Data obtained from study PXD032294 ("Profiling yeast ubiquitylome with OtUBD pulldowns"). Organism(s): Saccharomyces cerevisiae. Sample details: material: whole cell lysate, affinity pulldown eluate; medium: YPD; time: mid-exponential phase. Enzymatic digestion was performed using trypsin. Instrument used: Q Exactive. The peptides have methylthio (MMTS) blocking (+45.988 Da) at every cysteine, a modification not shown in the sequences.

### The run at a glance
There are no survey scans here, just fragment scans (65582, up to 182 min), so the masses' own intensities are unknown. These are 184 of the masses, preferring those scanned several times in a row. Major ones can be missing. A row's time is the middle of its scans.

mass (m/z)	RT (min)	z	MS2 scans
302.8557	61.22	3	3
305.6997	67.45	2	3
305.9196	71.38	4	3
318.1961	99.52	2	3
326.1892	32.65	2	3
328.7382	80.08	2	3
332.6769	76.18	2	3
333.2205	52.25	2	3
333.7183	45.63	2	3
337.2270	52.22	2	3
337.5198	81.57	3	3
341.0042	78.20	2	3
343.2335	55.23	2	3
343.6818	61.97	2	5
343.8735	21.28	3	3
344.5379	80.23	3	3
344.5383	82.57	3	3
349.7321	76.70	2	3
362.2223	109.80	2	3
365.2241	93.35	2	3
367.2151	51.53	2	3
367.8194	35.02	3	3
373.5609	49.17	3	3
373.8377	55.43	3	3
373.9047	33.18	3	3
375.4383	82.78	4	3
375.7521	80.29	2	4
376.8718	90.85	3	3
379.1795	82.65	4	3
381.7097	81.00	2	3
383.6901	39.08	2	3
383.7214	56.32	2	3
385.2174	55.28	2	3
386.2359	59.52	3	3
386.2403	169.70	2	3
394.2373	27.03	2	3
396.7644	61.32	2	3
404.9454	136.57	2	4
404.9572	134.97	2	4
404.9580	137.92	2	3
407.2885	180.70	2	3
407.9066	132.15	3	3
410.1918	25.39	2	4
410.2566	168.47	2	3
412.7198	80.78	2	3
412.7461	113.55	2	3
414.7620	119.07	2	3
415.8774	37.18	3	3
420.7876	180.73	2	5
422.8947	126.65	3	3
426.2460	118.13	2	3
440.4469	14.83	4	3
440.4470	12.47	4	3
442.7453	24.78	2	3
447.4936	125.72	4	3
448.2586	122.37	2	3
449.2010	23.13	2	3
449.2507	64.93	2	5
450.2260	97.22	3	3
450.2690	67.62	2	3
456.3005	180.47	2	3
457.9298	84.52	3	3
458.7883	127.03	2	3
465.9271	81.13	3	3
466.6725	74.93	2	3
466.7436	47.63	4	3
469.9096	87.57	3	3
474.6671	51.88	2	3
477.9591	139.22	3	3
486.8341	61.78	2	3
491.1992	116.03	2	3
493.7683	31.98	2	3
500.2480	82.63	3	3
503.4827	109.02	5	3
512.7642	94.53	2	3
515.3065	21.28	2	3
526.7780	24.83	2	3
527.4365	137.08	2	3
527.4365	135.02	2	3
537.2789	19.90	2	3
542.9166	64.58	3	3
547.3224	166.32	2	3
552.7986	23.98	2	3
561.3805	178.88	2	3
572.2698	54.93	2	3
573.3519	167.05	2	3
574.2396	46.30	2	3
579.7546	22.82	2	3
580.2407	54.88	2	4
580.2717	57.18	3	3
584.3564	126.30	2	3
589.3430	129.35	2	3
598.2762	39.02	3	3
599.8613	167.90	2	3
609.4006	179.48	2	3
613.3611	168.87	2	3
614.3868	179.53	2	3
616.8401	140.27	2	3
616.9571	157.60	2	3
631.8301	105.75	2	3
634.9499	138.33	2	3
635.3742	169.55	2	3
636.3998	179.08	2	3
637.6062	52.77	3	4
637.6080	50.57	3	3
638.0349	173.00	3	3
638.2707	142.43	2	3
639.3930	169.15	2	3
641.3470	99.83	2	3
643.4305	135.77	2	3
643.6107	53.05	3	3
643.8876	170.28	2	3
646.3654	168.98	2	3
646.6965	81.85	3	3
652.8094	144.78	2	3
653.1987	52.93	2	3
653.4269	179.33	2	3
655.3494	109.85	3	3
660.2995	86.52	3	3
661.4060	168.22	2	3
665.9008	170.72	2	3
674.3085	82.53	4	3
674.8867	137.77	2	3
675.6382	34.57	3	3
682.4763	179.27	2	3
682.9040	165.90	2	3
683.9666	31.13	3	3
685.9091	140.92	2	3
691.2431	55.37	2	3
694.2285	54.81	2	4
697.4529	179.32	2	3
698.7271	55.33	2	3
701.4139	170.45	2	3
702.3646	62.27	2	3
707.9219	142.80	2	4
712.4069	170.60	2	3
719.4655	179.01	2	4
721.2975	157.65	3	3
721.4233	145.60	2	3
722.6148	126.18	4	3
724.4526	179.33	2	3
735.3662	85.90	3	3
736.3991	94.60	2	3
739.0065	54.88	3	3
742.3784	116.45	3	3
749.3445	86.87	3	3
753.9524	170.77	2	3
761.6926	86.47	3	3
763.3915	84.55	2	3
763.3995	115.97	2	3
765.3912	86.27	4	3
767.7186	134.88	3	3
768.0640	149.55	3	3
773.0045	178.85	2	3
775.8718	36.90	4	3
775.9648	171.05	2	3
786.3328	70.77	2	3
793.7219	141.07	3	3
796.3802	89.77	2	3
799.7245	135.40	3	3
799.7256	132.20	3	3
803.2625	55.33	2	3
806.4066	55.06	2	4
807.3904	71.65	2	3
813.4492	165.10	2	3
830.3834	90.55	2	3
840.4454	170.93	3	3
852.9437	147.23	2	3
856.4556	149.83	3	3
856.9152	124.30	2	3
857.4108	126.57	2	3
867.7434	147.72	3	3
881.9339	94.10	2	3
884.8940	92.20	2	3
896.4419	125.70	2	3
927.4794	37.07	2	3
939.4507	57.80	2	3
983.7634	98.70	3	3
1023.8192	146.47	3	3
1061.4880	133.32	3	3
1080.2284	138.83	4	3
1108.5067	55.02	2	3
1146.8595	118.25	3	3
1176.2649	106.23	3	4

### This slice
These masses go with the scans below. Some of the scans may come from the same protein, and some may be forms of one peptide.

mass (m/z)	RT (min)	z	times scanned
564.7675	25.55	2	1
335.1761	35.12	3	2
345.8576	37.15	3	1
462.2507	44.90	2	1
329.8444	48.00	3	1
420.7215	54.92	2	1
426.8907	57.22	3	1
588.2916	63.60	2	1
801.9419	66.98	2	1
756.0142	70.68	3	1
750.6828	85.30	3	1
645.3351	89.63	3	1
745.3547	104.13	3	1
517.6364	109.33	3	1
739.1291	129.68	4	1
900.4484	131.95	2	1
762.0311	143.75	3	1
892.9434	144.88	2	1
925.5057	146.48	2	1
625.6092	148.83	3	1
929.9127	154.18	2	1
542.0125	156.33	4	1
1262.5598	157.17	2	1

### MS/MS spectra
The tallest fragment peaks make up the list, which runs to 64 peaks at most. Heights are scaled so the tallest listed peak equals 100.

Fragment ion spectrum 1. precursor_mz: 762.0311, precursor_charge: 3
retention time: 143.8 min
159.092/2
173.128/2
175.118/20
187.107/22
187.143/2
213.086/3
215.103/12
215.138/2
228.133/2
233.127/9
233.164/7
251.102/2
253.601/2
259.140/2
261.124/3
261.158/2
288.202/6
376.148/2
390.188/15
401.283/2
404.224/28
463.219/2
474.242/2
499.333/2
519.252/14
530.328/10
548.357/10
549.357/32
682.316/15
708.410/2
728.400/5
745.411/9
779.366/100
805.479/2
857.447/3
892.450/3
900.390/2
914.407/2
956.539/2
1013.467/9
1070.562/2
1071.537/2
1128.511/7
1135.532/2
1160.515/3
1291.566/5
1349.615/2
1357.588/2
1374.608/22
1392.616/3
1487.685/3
Peak identities: [(779.366, "y7"), (404.224, "y4"), (187.107, "a2"), (1374.608, "b11-H2O"), (175.118, "y1"), (682.316, "y6"), (390.188, "y7²⁺"), (519.252, "y5"), (215.103, "b2"), (1013.467, "b8"), (233.127, "int PY-CO"), (1128.511, "b9"), (1291.566, "b10"), (892.450, "y8"), (1392.616, "b11"), (1487.685, "b12-H2O"), (261.124, "int PY"), (215.138, "int TI"), (900.390, "b7"), (376.148, "int PYD"), (463.219, "b4"), (159.092, "imm W"), (187.143, "int TI-CO"), (259.140, "y2-NH3")]
Candidate peptides:
- DVFTWNHLDYTIPYDGATR, very likely, 90%

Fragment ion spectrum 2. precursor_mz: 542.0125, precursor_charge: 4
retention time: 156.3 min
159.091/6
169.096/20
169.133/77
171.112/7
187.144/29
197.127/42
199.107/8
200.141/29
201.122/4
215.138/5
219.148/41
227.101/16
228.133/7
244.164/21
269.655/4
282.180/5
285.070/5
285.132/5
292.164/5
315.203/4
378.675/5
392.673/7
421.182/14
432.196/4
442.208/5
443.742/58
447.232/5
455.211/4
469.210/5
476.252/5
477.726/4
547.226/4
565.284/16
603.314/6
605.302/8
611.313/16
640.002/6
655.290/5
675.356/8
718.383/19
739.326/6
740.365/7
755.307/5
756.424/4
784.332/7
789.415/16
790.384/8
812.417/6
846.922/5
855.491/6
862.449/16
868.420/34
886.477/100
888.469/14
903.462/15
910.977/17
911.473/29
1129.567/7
Peak identities: [(244.164, "y2"), (565.284, "y9²⁺"), (611.313, "b5"), (903.462, "y7"), (675.356, "y5"), (790.384, "y6"), (1129.567, "y9"), (292.164, "b2")]
Candidate peptides:
- YKGYVIYCPELDFHFPK, very likely, 90%

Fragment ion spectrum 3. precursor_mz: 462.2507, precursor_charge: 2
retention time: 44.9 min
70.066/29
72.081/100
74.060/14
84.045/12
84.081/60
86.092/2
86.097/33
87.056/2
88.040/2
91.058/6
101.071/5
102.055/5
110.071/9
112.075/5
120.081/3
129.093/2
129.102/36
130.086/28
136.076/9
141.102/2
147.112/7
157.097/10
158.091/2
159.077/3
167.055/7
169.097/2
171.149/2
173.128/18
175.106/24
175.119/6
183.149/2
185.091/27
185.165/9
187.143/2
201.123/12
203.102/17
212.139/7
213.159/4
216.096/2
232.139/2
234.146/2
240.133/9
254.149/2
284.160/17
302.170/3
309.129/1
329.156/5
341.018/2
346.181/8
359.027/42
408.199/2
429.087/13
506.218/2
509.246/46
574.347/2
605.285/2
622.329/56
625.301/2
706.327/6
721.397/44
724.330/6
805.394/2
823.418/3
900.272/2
Peak identities: [(72.081, "imm V"), (622.329, "y5"), (509.246, "y4"), (721.397, "y6"), (86.097, "imm L/I"), (185.091, "b2-H2O"), (175.106, "a2"), (173.128, "int TV-CO"), (203.102, "b2"), (284.160, "b3-H2O"), (74.060, "a1"), (201.123, "int TV"), (185.165, "int VL-CO"), (136.076, "imm Y"), (346.181, "y3"), (175.119, "y1"), (329.156, "y3-NH3"), (213.159, "int VL"), (302.170, "b3"), (232.139, "y2"), (87.056, "imm N"), (158.091, "y1-NH3")]
Candidate peptides:
- TTVLYNGR, near certain, 99%

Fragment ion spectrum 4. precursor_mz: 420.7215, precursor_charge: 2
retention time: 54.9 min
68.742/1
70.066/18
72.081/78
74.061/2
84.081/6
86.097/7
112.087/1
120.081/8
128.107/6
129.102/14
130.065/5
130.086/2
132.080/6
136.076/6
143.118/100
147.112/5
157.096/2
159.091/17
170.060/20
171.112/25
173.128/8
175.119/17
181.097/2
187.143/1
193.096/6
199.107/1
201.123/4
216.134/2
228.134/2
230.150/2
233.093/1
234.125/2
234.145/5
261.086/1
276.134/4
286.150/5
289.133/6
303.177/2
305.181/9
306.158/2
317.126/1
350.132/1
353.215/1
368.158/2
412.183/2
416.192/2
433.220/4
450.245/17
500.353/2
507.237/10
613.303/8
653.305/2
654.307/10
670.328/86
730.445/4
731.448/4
Peak identities: [(143.118, "a2"), (670.328, "y5"), (72.081, "imm V"), (171.112, "b2"), (450.245, "y3"), (175.119, "y1"), (129.102, "int VG-CO"), (613.303, "y4"), (120.081, "imm F"), (136.076, "imm Y"), (286.150, "y2-NH3"), (276.134, "int FQ"), (433.220, "y3-NH3"), (303.177, "y2"), (228.134, "b3"), (653.305, "y5-NH3"), (368.158, "int GYF"), (157.096, "int VG"), (112.087, "imm R-NH3")]
Candidate peptides:
- AVGYFQR, near certain, 99%

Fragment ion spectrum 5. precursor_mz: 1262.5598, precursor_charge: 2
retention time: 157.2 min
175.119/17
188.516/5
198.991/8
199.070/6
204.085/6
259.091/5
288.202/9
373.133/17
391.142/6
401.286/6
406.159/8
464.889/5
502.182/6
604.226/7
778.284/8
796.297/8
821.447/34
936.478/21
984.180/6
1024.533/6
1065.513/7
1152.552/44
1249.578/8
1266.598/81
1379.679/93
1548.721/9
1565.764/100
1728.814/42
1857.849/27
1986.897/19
Peak identities: [(1565.764, "y12"), (1379.679, "y11"), (1266.598, "y10"), (1152.552, "y9"), (1728.814, "y13"), (821.447, "y6"), (1857.849, "y14"), (936.478, "y7"), (1986.897, "y15"), (175.119, "y1"), (373.133, "b4-H2O"), (288.202, "y2"), (1548.721, "y12-NH3"), (778.284, "b7-H2O"), (1249.578, "y10-NH3"), (796.297, "b7"), (406.159, "int EFE"), (1065.513, "y8"), (401.286, "y3"), (391.142, "b4"), (259.091, "int EE")]
Candidate peptides:
- SSSEFEEYWLNSEDYQELLR, near certain, 99%

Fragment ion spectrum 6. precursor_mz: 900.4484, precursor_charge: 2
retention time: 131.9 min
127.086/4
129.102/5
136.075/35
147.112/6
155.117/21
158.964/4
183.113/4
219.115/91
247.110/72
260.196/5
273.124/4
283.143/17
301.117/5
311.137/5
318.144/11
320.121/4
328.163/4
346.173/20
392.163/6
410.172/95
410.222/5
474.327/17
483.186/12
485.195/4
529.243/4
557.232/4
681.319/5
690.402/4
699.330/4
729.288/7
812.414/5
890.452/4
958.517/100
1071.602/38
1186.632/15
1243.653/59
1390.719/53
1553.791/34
Peak identities: [(958.517, "y9"), (410.172, "b3"), (219.115, "a2"), (247.110, "b2"), (1243.653, "y12"), (1390.719, "y13"), (1071.602, "y10"), (136.075, "imm Y"), (1553.791, "y14"), (346.173, "b3-CH4SO"), (283.143, "int YF-CO"), (474.327, "y4"), (1186.632, "y11"), (483.186, "int YFGD"), (729.288, "b6"), (392.163, "b3-H2O"), (147.112, "y1"), (129.102, "y1-H2O"), (260.196, "y2"), (311.137, "int YF"), (690.402, "y6"), (320.121, "int FGD"), (183.113, "b2-CH4SO")]
Candidate peptides:
- M(+15.99)VYFGDIGPNSETLLK, near certain, 99%

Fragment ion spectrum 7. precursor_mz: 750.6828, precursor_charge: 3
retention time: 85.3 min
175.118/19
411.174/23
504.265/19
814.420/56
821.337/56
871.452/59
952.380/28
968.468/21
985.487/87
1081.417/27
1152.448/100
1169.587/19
Peak identities: [(1152.448, "b10"), (985.487, "y9"), (871.452, "y8"), (821.337, "b7"), (814.420, "y7"), (952.380, "b8"), (1081.417, "b9"), (411.174, "b7²⁺"), (968.468, "y9-NH3"), (1169.587, "y11"), (504.265, "y4")]
Candidate peptides:
- TASREEM(+15.99)MEALNGPNVDLEK, very likely, 90%

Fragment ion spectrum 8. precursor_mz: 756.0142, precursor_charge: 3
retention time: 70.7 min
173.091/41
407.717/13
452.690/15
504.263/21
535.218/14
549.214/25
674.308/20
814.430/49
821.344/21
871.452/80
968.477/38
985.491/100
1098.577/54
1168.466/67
Compared with scan 7, the neutral mass is about 15.99 Da heavier. The peaks in common include that scan's b7, y4, y7, y8 and y9. Moved by the same mass: that scan's b10 to 1168.466.
Peak identities: [(985.491, "y9"), (871.452, "y8"), (1168.466, "b10"), (1098.577, "y10"), (814.430, "y7"), (173.091, "b2"), (968.477, "y9-NH3"), (549.214, "b9²⁺"), (821.344, "b7"), (504.263, "y4"), (674.308, "b6"), (407.717, "y7²⁺")]
Candidate peptides:
- TASREEM(+15.99)M(+15.99)EALNGPNVDLEK, very likely, 90%

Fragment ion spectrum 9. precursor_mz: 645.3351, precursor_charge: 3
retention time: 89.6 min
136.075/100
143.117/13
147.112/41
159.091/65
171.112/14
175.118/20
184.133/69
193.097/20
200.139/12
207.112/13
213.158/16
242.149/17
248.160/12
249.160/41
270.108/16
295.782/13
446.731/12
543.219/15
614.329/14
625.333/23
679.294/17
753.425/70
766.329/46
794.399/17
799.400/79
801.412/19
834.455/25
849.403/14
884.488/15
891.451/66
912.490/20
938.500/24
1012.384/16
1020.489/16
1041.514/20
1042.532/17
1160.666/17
Peak identities: [(799.400, "b7"), (891.451, "y9"), (147.112, "y1"), (1041.514, "b9"), (912.490, "b8"), (242.149, "int GIA"), (794.399, "y8"), (1020.489, "y10"), (270.108, "int PGD"), (884.488, "a8"), (614.329, "b5")]
Candidate peptides:
- SRQLEQGIEPGDSGIAFK as its M+2 isotope, very likely, 90%

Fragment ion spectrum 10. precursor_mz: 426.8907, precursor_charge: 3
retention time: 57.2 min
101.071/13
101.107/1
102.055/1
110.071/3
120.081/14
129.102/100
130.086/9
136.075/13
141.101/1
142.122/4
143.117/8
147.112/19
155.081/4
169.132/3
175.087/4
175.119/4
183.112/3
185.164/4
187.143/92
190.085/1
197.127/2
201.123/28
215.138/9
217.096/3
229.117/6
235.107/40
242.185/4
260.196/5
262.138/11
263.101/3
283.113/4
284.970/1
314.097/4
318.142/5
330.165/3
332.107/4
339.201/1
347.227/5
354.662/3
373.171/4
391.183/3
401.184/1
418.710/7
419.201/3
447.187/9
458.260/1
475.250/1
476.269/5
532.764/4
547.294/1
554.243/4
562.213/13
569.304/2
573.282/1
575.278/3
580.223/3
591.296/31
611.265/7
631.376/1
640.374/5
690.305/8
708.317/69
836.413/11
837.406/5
Peak identities: [(129.102, "y1-H2O"), (187.143, "a2"), (708.317, "y6"), (201.123, "int LD-CO"), (147.112, "y1"), (562.213, "int PGYED"), (136.075, "imm Y"), (836.413, "y7"), (262.138, "y2"), (447.187, "int PGYE"), (215.138, "b2"), (130.086, "y1-NH3"), (690.305, "y6-H2O"), (611.265, "y5"), (418.710, "y7²⁺"), (229.117, "int LD"), (318.142, "int PGY"), (373.171, "y3-H2O"), (532.764, "y9²⁺"), (242.185, "int IK"), (554.243, "y4"), (155.081, "int PG"), (354.662, "y6²⁺"), (391.183, "y3"), (330.165, "b3"), (197.127, "b2-H2O"), (475.250, "y8²⁺"), (102.055, "imm E"), (101.107, "imm K")]
Candidate peptides:
- TLDIKPGYEDK, near certain, 99%

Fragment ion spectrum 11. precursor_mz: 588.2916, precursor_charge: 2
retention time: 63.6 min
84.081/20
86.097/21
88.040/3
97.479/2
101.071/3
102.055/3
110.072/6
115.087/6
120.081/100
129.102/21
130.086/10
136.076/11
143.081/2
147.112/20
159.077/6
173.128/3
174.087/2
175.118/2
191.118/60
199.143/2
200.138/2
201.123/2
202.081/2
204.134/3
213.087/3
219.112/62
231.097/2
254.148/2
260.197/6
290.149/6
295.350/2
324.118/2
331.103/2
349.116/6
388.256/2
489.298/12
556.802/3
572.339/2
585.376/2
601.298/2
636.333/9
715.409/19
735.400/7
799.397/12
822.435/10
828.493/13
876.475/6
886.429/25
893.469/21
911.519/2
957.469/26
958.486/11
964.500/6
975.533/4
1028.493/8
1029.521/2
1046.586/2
Peak identities: [(120.081, "imm F"), (219.112, "b2"), (191.118, "a2"), (957.469, "y8"), (886.429, "y7"), (893.469, "y8-CH4SO"), (129.102, "y1-H2O"), (86.097, "imm L/I"), (84.081, "imm K-NH3"), (147.112, "y1"), (489.298, "y4"), (799.397, "y6"), (136.076, "imm Y"), (822.435, "y7-CH4SO"), (130.086, "y1-NH3"), (636.333, "y5"), (1028.493, "y9"), (735.400, "y6-CH4SO"), (159.077, "int AS"), (260.197, "y2"), (115.087, "int AA-CO"), (290.149, "b3"), (101.071, "imm Q"), (143.081, "int AA"), (388.256, "y3"), (572.339, "y5-CH4SO")]
Candidate peptides:
- FAASYM(+15.99)TQIK, near certain, 99%

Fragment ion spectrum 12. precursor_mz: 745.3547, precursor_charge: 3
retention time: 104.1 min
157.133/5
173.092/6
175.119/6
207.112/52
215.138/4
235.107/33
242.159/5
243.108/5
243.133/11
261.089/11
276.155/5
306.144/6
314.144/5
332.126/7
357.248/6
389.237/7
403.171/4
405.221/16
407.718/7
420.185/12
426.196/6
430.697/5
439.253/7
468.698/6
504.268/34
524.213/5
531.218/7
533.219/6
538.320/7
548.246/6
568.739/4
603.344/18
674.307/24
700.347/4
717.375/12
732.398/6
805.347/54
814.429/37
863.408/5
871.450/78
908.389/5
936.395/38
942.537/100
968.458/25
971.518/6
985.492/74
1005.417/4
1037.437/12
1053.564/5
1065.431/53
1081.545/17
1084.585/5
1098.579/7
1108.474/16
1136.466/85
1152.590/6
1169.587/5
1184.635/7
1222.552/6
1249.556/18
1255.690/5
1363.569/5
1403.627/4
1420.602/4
Compared with scan 7, the neutral mass is about 15.98 Da lighter. The peaks in common include that scan's y4, y7, y8 and y9. Moved by the same mass: that scan's b7 to 805.347, b8 to 936.395, b9 to 1065.431, b10 to 1136.466.
Peak identities: [(1136.466, "b10"), (871.450, "y8"), (985.492, "y9"), (805.347, "b7"), (1065.431, "b9"), (936.395, "b8"), (814.429, "y7"), (504.268, "y4"), (968.458, "y9-NH3"), (674.307, "b6"), (1249.556, "b11"), (1081.545, "y10-NH3"), (1108.474, "a10"), (717.375, "y6"), (1037.437, "a9"), (261.089, "int EM"), (243.133, "int LE"), (1098.579, "y10"), (389.237, "y3"), (407.718, "y7²⁺"), (332.126, "int MEA"), (468.698, "b8²⁺"), (1152.590, "y11-NH3"), (173.092, "b2"), (426.196, "int PNVD"), (533.219, "b9²⁺"), (908.389, "a8"), (276.155, "y2"), (524.213, "b9-H2O²⁺"), (700.347, "y6-NH3"), (1420.602, "b13"), (568.739, "b10²⁺"), (215.138, "int LE-CO")]
Candidate peptides:
- TASREEMMEALNGPNVDLEK, near certain, 99%

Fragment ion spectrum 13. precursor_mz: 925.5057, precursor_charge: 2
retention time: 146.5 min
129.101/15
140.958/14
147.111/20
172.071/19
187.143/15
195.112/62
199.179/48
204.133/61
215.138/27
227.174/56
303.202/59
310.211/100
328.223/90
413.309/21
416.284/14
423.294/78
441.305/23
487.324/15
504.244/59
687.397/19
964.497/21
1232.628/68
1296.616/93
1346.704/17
Peak identities: [(310.211, "b3-H2O"), (1296.616, "y12"), (328.223, "b3"), (423.294, "b4-H2O"), (1232.628, "y12-CH4SO"), (204.133, "y2"), (303.202, "y3"), (227.174, "b2"), (199.179, "a2"), (215.138, "int IT"), (441.305, "b4"), (964.497, "y9"), (413.309, "a4"), (147.111, "y1"), (687.397, "y7"), (187.143, "int IT-CO"), (129.101, "y1-H2O"), (487.324, "y5"), (416.284, "y4")]
Candidate peptides:
- IITLLGM(+15.99)QNYAEALVGK, near certain, 99%

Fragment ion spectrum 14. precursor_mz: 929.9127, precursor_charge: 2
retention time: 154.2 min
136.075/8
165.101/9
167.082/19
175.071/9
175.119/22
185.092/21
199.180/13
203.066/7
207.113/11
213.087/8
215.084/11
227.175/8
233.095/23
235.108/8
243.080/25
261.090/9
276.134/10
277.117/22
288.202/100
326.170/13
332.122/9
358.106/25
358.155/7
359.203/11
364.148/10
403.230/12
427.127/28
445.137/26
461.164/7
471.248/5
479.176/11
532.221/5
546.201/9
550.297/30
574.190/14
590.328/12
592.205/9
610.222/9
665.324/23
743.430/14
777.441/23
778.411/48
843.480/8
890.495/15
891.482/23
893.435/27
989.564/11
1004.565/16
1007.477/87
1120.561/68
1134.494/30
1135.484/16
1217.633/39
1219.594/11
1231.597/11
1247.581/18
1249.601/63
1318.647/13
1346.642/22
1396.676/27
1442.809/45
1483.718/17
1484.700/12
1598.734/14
Peak identities: [(288.202, "y2"), (1007.477, "y8"), (1120.561, "y9"), (1249.601, "y10"), (778.411, "y6"), (550.297, "y4"), (1396.676, "y11"), (893.435, "y7"), (445.137, "b4-H2O"), (358.106, "b3-H2O"), (243.080, "b2-H2O"), (665.324, "y5"), (233.095, "a2"), (175.119, "y1"), (277.117, "int FE"), (1483.718, "y12"), (1598.734, "y13"), (403.230, "y3"), (479.176, "int DSFE"), (1231.597, "y10-H2O"), (207.113, "int SF-CO"), (364.148, "int SFE"), (175.071, "int DS-CO"), (261.090, "b2"), (610.222, "b5"), (592.205, "b5-H2O"), (235.108, "int SF"), (203.066, "int DS")]
Candidate peptides:
- EMDSFEINDLDFDLR, near certain, 99%

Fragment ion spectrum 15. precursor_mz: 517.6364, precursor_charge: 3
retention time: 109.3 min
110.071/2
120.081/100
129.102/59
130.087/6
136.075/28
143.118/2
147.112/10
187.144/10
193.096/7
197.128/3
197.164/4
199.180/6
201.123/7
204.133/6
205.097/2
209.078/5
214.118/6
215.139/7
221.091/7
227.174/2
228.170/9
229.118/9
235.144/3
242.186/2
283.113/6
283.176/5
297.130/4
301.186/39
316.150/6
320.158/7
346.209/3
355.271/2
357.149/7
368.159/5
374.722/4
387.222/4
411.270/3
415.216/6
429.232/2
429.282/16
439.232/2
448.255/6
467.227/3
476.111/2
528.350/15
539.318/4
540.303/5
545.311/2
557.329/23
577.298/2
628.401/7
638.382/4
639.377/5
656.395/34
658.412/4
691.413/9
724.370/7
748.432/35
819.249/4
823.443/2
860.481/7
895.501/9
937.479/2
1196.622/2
Peak identities: [(120.081, "imm F"), (129.102, "y1-H2O"), (301.186, "y3"), (748.432, "y7"), (656.395, "b6"), (136.075, "imm Y"), (557.329, "b5"), (429.282, "y4"), (528.350, "y5"), (147.112, "y1"), (691.413, "y6"), (228.170, "int VK"), (895.501, "y8"), (320.158, "int GYV"), (221.091, "int GY"), (193.096, "int GY-CO"), (628.401, "a6"), (201.123, "int LS"), (860.481, "b8"), (316.150, "int LSD"), (415.216, "int LSDV"), (448.255, "y8²⁺"), (204.133, "y2"), (130.087, "y1-NH3"), (199.180, "int LL-CO"), (368.159, "int FGY"), (540.303, "b5-NH3"), (283.176, "y3-H2O"), (639.377, "b6-NH3"), (638.382, "b6-H2O"), (374.722, "y7²⁺"), (539.318, "b5-H2O"), (411.270, "y4-H2O"), (346.209, "y6²⁺"), (467.227, "int VFGY"), (205.097, "int FG"), (227.174, "int LL"), (429.232, "int LLSD"), (1196.622, "y11"), (242.186, "b2"), (355.271, "b3")]
Candidate peptides:
- KLLSDVFGYVKPGK, near certain, 99%

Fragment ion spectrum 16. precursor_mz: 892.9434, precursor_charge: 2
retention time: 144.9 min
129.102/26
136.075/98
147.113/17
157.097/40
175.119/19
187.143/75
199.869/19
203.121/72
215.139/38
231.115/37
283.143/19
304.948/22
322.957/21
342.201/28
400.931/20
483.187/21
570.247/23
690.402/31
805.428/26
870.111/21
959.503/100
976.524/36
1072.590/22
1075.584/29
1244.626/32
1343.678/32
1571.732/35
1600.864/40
Peak identities: [(959.503, "y9"), (136.075, "imm Y"), (187.143, "int TL-CO"), (203.121, "a2"), (215.139, "int TL"), (231.115, "b2"), (1244.626, "y12"), (690.402, "y6"), (129.102, "y1-H2O"), (805.428, "y7"), (1072.590, "y10"), (483.187, "int YFGD"), (147.113, "y1")]
Candidate peptides:
- MVYFGDIGPN(+0.98)SETLLK, very likely, 90%

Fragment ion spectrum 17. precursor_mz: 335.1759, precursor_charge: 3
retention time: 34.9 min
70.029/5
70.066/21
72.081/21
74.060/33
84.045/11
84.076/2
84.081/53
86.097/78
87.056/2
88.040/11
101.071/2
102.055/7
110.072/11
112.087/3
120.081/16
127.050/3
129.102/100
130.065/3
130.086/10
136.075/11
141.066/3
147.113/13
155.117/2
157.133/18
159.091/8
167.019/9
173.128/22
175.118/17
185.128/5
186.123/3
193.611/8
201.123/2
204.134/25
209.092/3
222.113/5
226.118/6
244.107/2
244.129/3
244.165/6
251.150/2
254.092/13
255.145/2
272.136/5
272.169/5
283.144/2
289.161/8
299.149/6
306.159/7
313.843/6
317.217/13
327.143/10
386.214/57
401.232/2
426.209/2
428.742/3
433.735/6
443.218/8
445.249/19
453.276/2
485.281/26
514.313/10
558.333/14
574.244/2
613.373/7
Peak identities: [(386.214, "y3"), (84.081, "imm K-NH3"), (70.066, "imm P"), (72.081, "imm V"), (175.118, "y1"), (327.143, "b3-CH4SO"), (514.313, "y4"), (193.611, "y3²⁺"), (159.091, "imm W"), (289.161, "y2"), (613.373, "y5"), (313.843, "parent-CH4SO³⁺"), (272.136, "y2-NH3"), (428.742, "y7²⁺"), (141.066, "b2-CH4SO"), (112.087, "imm R-NH3"), (426.209, "b4-CH4SO"), (87.056, "imm N")]
Candidate peptides:
- M(+15.99)GWVKPNR, near certain, 99%

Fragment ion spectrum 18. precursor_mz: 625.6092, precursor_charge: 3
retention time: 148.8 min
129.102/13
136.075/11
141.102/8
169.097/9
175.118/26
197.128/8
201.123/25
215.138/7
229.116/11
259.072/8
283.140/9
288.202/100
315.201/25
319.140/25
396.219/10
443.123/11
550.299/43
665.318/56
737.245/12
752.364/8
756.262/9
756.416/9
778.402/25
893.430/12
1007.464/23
Relative to scan 14, the neutral mass is about 15.99 Da heavier. Recurring here: that scan's y1, y2, y4, y5, y6, y7 and y8.
Peak identities: [(288.202, "y2"), (665.318, "y5"), (550.299, "y4"), (175.118, "y1"), (201.123, "int DL-CO"), (778.402, "y6"), (1007.464, "y8"), (737.245, "b6-H2O"), (893.430, "y7"), (229.116, "int DL"), (259.072, "b2-H2O")]
Candidate peptides:
- EM(+15.99)DSFEINDLDFDLR, near certain, 99%

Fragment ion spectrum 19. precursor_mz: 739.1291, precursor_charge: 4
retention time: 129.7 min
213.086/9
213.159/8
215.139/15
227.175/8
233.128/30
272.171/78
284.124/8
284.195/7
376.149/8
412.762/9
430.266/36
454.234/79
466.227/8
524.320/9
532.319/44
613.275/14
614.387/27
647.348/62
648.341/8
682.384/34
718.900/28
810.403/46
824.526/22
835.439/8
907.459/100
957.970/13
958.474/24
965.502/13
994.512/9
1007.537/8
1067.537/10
Peak identities: [(907.459, "y8"), (454.234, "y8²⁺"), (647.348, "y6"), (810.403, "y7"), (532.319, "y5"), (958.474, "b16-H2O²⁺ 13C"), (215.139, "int TI"), (957.970, "b16-H2O²⁺"), (213.159, "b2"), (376.149, "int PYD"), (284.195, "b3")]
Candidate peptides:
- VIAEKDVFTWNHLDYTIPYDGATRK as its M+1 isotope, very likely, 90%

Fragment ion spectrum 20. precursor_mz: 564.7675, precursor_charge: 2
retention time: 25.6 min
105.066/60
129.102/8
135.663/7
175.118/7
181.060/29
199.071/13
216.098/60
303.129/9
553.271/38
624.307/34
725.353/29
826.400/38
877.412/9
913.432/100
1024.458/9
Peak identities: [(913.432, "y9"), (216.098, "b2"), (553.271, "y5"), (826.400, "y8"), (624.307, "y6"), (725.353, "y7"), (199.071, "b2-NH3"), (303.129, "b3"), (1024.458, "y10-NH3"), (175.118, "y1")]
Candidate peptides:
- SQSTTAGAYSR, near certain, 99%

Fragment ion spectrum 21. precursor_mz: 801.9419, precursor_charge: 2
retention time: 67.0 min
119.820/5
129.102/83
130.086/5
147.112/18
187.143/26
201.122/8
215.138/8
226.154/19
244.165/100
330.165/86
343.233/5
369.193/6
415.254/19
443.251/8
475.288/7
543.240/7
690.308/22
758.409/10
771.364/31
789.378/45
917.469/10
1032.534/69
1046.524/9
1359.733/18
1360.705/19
Relative to scan 10, this peptide measures about 324.22 Da heavier. Recurring here: that scan's b2, b3 and y1. Shifted by that mass: that scan's y6 to 1032.534 (y9 here).
Peak identities: [(244.165, "y2"), (330.165, "b3"), (129.102, "y1-H2O"), (1032.534, "y9"), (187.143, "a2"), (690.308, "int PGYEDK"), (415.254, "a4"), (226.154, "y2-H2O"), (147.112, "y1"), (917.469, "y8-H2O"), (215.138, "b2"), (443.251, "b4"), (343.233, "y3"), (130.086, "y1-NH3")]
Candidate peptides:
- TLDIKPGYEDKVPK, near certain, 99%

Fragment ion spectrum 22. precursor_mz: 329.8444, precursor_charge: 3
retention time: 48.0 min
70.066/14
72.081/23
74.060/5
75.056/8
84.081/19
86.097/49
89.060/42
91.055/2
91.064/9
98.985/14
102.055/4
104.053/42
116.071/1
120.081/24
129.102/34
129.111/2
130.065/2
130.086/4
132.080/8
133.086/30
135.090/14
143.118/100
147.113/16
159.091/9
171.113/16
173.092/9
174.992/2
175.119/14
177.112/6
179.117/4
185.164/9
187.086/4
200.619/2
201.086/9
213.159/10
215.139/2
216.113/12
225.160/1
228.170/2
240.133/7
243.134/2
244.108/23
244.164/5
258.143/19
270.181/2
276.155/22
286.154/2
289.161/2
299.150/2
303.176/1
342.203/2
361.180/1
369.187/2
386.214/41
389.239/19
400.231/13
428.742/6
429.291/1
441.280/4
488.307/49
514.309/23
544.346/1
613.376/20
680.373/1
Against scan 17, the neutral mass is about 15.99 Da lighter. Shared peaks include that scan's y1, y2, y3, y4, y5 and y7²⁺.
Peak identities: [(104.053, "imm M"), (386.214, "y3"), (514.309, "y4"), (72.081, "imm V"), (613.376, "y5"), (84.081, "imm K-NH3"), (70.066, "imm P"), (175.119, "y1"), (400.231, "y6²⁺"), (159.091, "imm W"), (428.742, "y7²⁺"), (369.187, "y3-NH3"), (289.161, "y2")]
Candidate peptides:
- MGWVKPNR, near certain, 99%

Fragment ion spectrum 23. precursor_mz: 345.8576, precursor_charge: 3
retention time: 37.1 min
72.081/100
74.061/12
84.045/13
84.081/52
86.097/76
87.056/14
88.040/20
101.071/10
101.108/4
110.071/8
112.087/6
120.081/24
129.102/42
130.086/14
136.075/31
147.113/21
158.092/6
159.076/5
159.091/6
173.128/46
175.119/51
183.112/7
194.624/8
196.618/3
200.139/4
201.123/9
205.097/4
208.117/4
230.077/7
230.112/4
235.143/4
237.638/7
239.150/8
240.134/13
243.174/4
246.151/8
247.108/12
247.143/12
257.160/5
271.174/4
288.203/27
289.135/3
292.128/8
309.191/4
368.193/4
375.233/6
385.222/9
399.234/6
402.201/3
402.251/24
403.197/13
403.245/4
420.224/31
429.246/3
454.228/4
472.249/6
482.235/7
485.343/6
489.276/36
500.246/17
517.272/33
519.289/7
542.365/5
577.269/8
Peak identities: [(72.081, "imm V"), (86.097, "imm L/I"), (84.081, "imm K-NH3"), (175.119, "y1"), (517.272, "y4"), (136.075, "imm Y"), (420.224, "b3"), (288.203, "y2"), (120.081, "b2-H2O²⁺"), (88.040, "imm D"), (500.246, "y4-NH3"), (87.056, "imm N"), (403.197, "b3-NH3"), (84.045, "imm Q-NH3"), (240.134, "b2-NH3"), (101.071, "imm Q"), (385.222, "y3-NH3"), (292.128, "int QY"), (239.150, "b2-H2O"), (519.289, "b4"), (230.077, "int DN"), (112.087, "imm R-NH3"), (158.092, "y1-NH3"), (257.160, "b2"), (271.174, "y2-NH3"), (101.108, "a1")]
Candidate peptides:
- KQYVDNIR, near certain, 99%

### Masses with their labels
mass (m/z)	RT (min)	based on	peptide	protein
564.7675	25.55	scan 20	SQSTTAGAYSR	PDR12
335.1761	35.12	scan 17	M(+15.99)GWVKPNR	PDR12
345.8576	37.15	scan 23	KQYVDNIR	PDR12
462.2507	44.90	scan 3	TTVLYNGR	PDR12
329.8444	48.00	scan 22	MGWVKPNR	PDR12
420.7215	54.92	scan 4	AVGYFQR	PDR12
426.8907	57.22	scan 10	TLDIKPGYEDK	PDR12
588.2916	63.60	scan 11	FAASYM(+15.99)TQIK	PDR12
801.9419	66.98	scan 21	TLDIKPGYEDKVPK	PDR12
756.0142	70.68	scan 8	TASREEM(+15.99)M(+15.99)EALNGPNVDLEK	PDR12
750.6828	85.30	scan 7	TASREEM(+15.99)MEALNGPNVDLEK	PDR12
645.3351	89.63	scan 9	SRQLEQGIEPGDSGIAFK as its M+2 isotope	PDR12
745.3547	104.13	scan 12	TASREEMMEALNGPNVDLEK	PDR12
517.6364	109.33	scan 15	KLLSDVFGYVKPGK	PDR12
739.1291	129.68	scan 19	VIAEKDVFTWNHLDYTIPYDGATRK as its M+1 isotope	PDR12
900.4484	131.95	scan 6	M(+15.99)VYFGDIGPNSETLLK	PDR12
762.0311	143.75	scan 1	DVFTWNHLDYTIPYDGATR	PDR12
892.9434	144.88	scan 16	MVYFGDIGPN(+0.98)SETLLK	PDR12
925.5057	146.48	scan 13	IITLLGM(+15.99)QNYAEALVGK	PDR12
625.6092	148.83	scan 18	EM(+15.99)DSFEINDLDFDLR	PDR12
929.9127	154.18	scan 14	EMDSFEINDLDFDLR	PDR12
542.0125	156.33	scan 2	YKGYVIYCPELDFHFPK	PDR12
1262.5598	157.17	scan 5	SSSEFEEYWLNSEDYQELLR	PDR12

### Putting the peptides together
- Scans 1, 2, 3, 4, 5, 6, 7, 8, 9, 10, 11, 12, 13, 14, 15, 16, 17, 18, 19, 20, 21, 22 and 23: 18 peptides of ATP-dependent permease PDR12 (PDR12, Q02785). These scans cover residues 78-92, 100-117, 222-238, 264-271, 367-374, 384-398, 416-449, 536-546, 815-872, 962-978, 1063-1078 and 1153-1162 of its 1511 residues.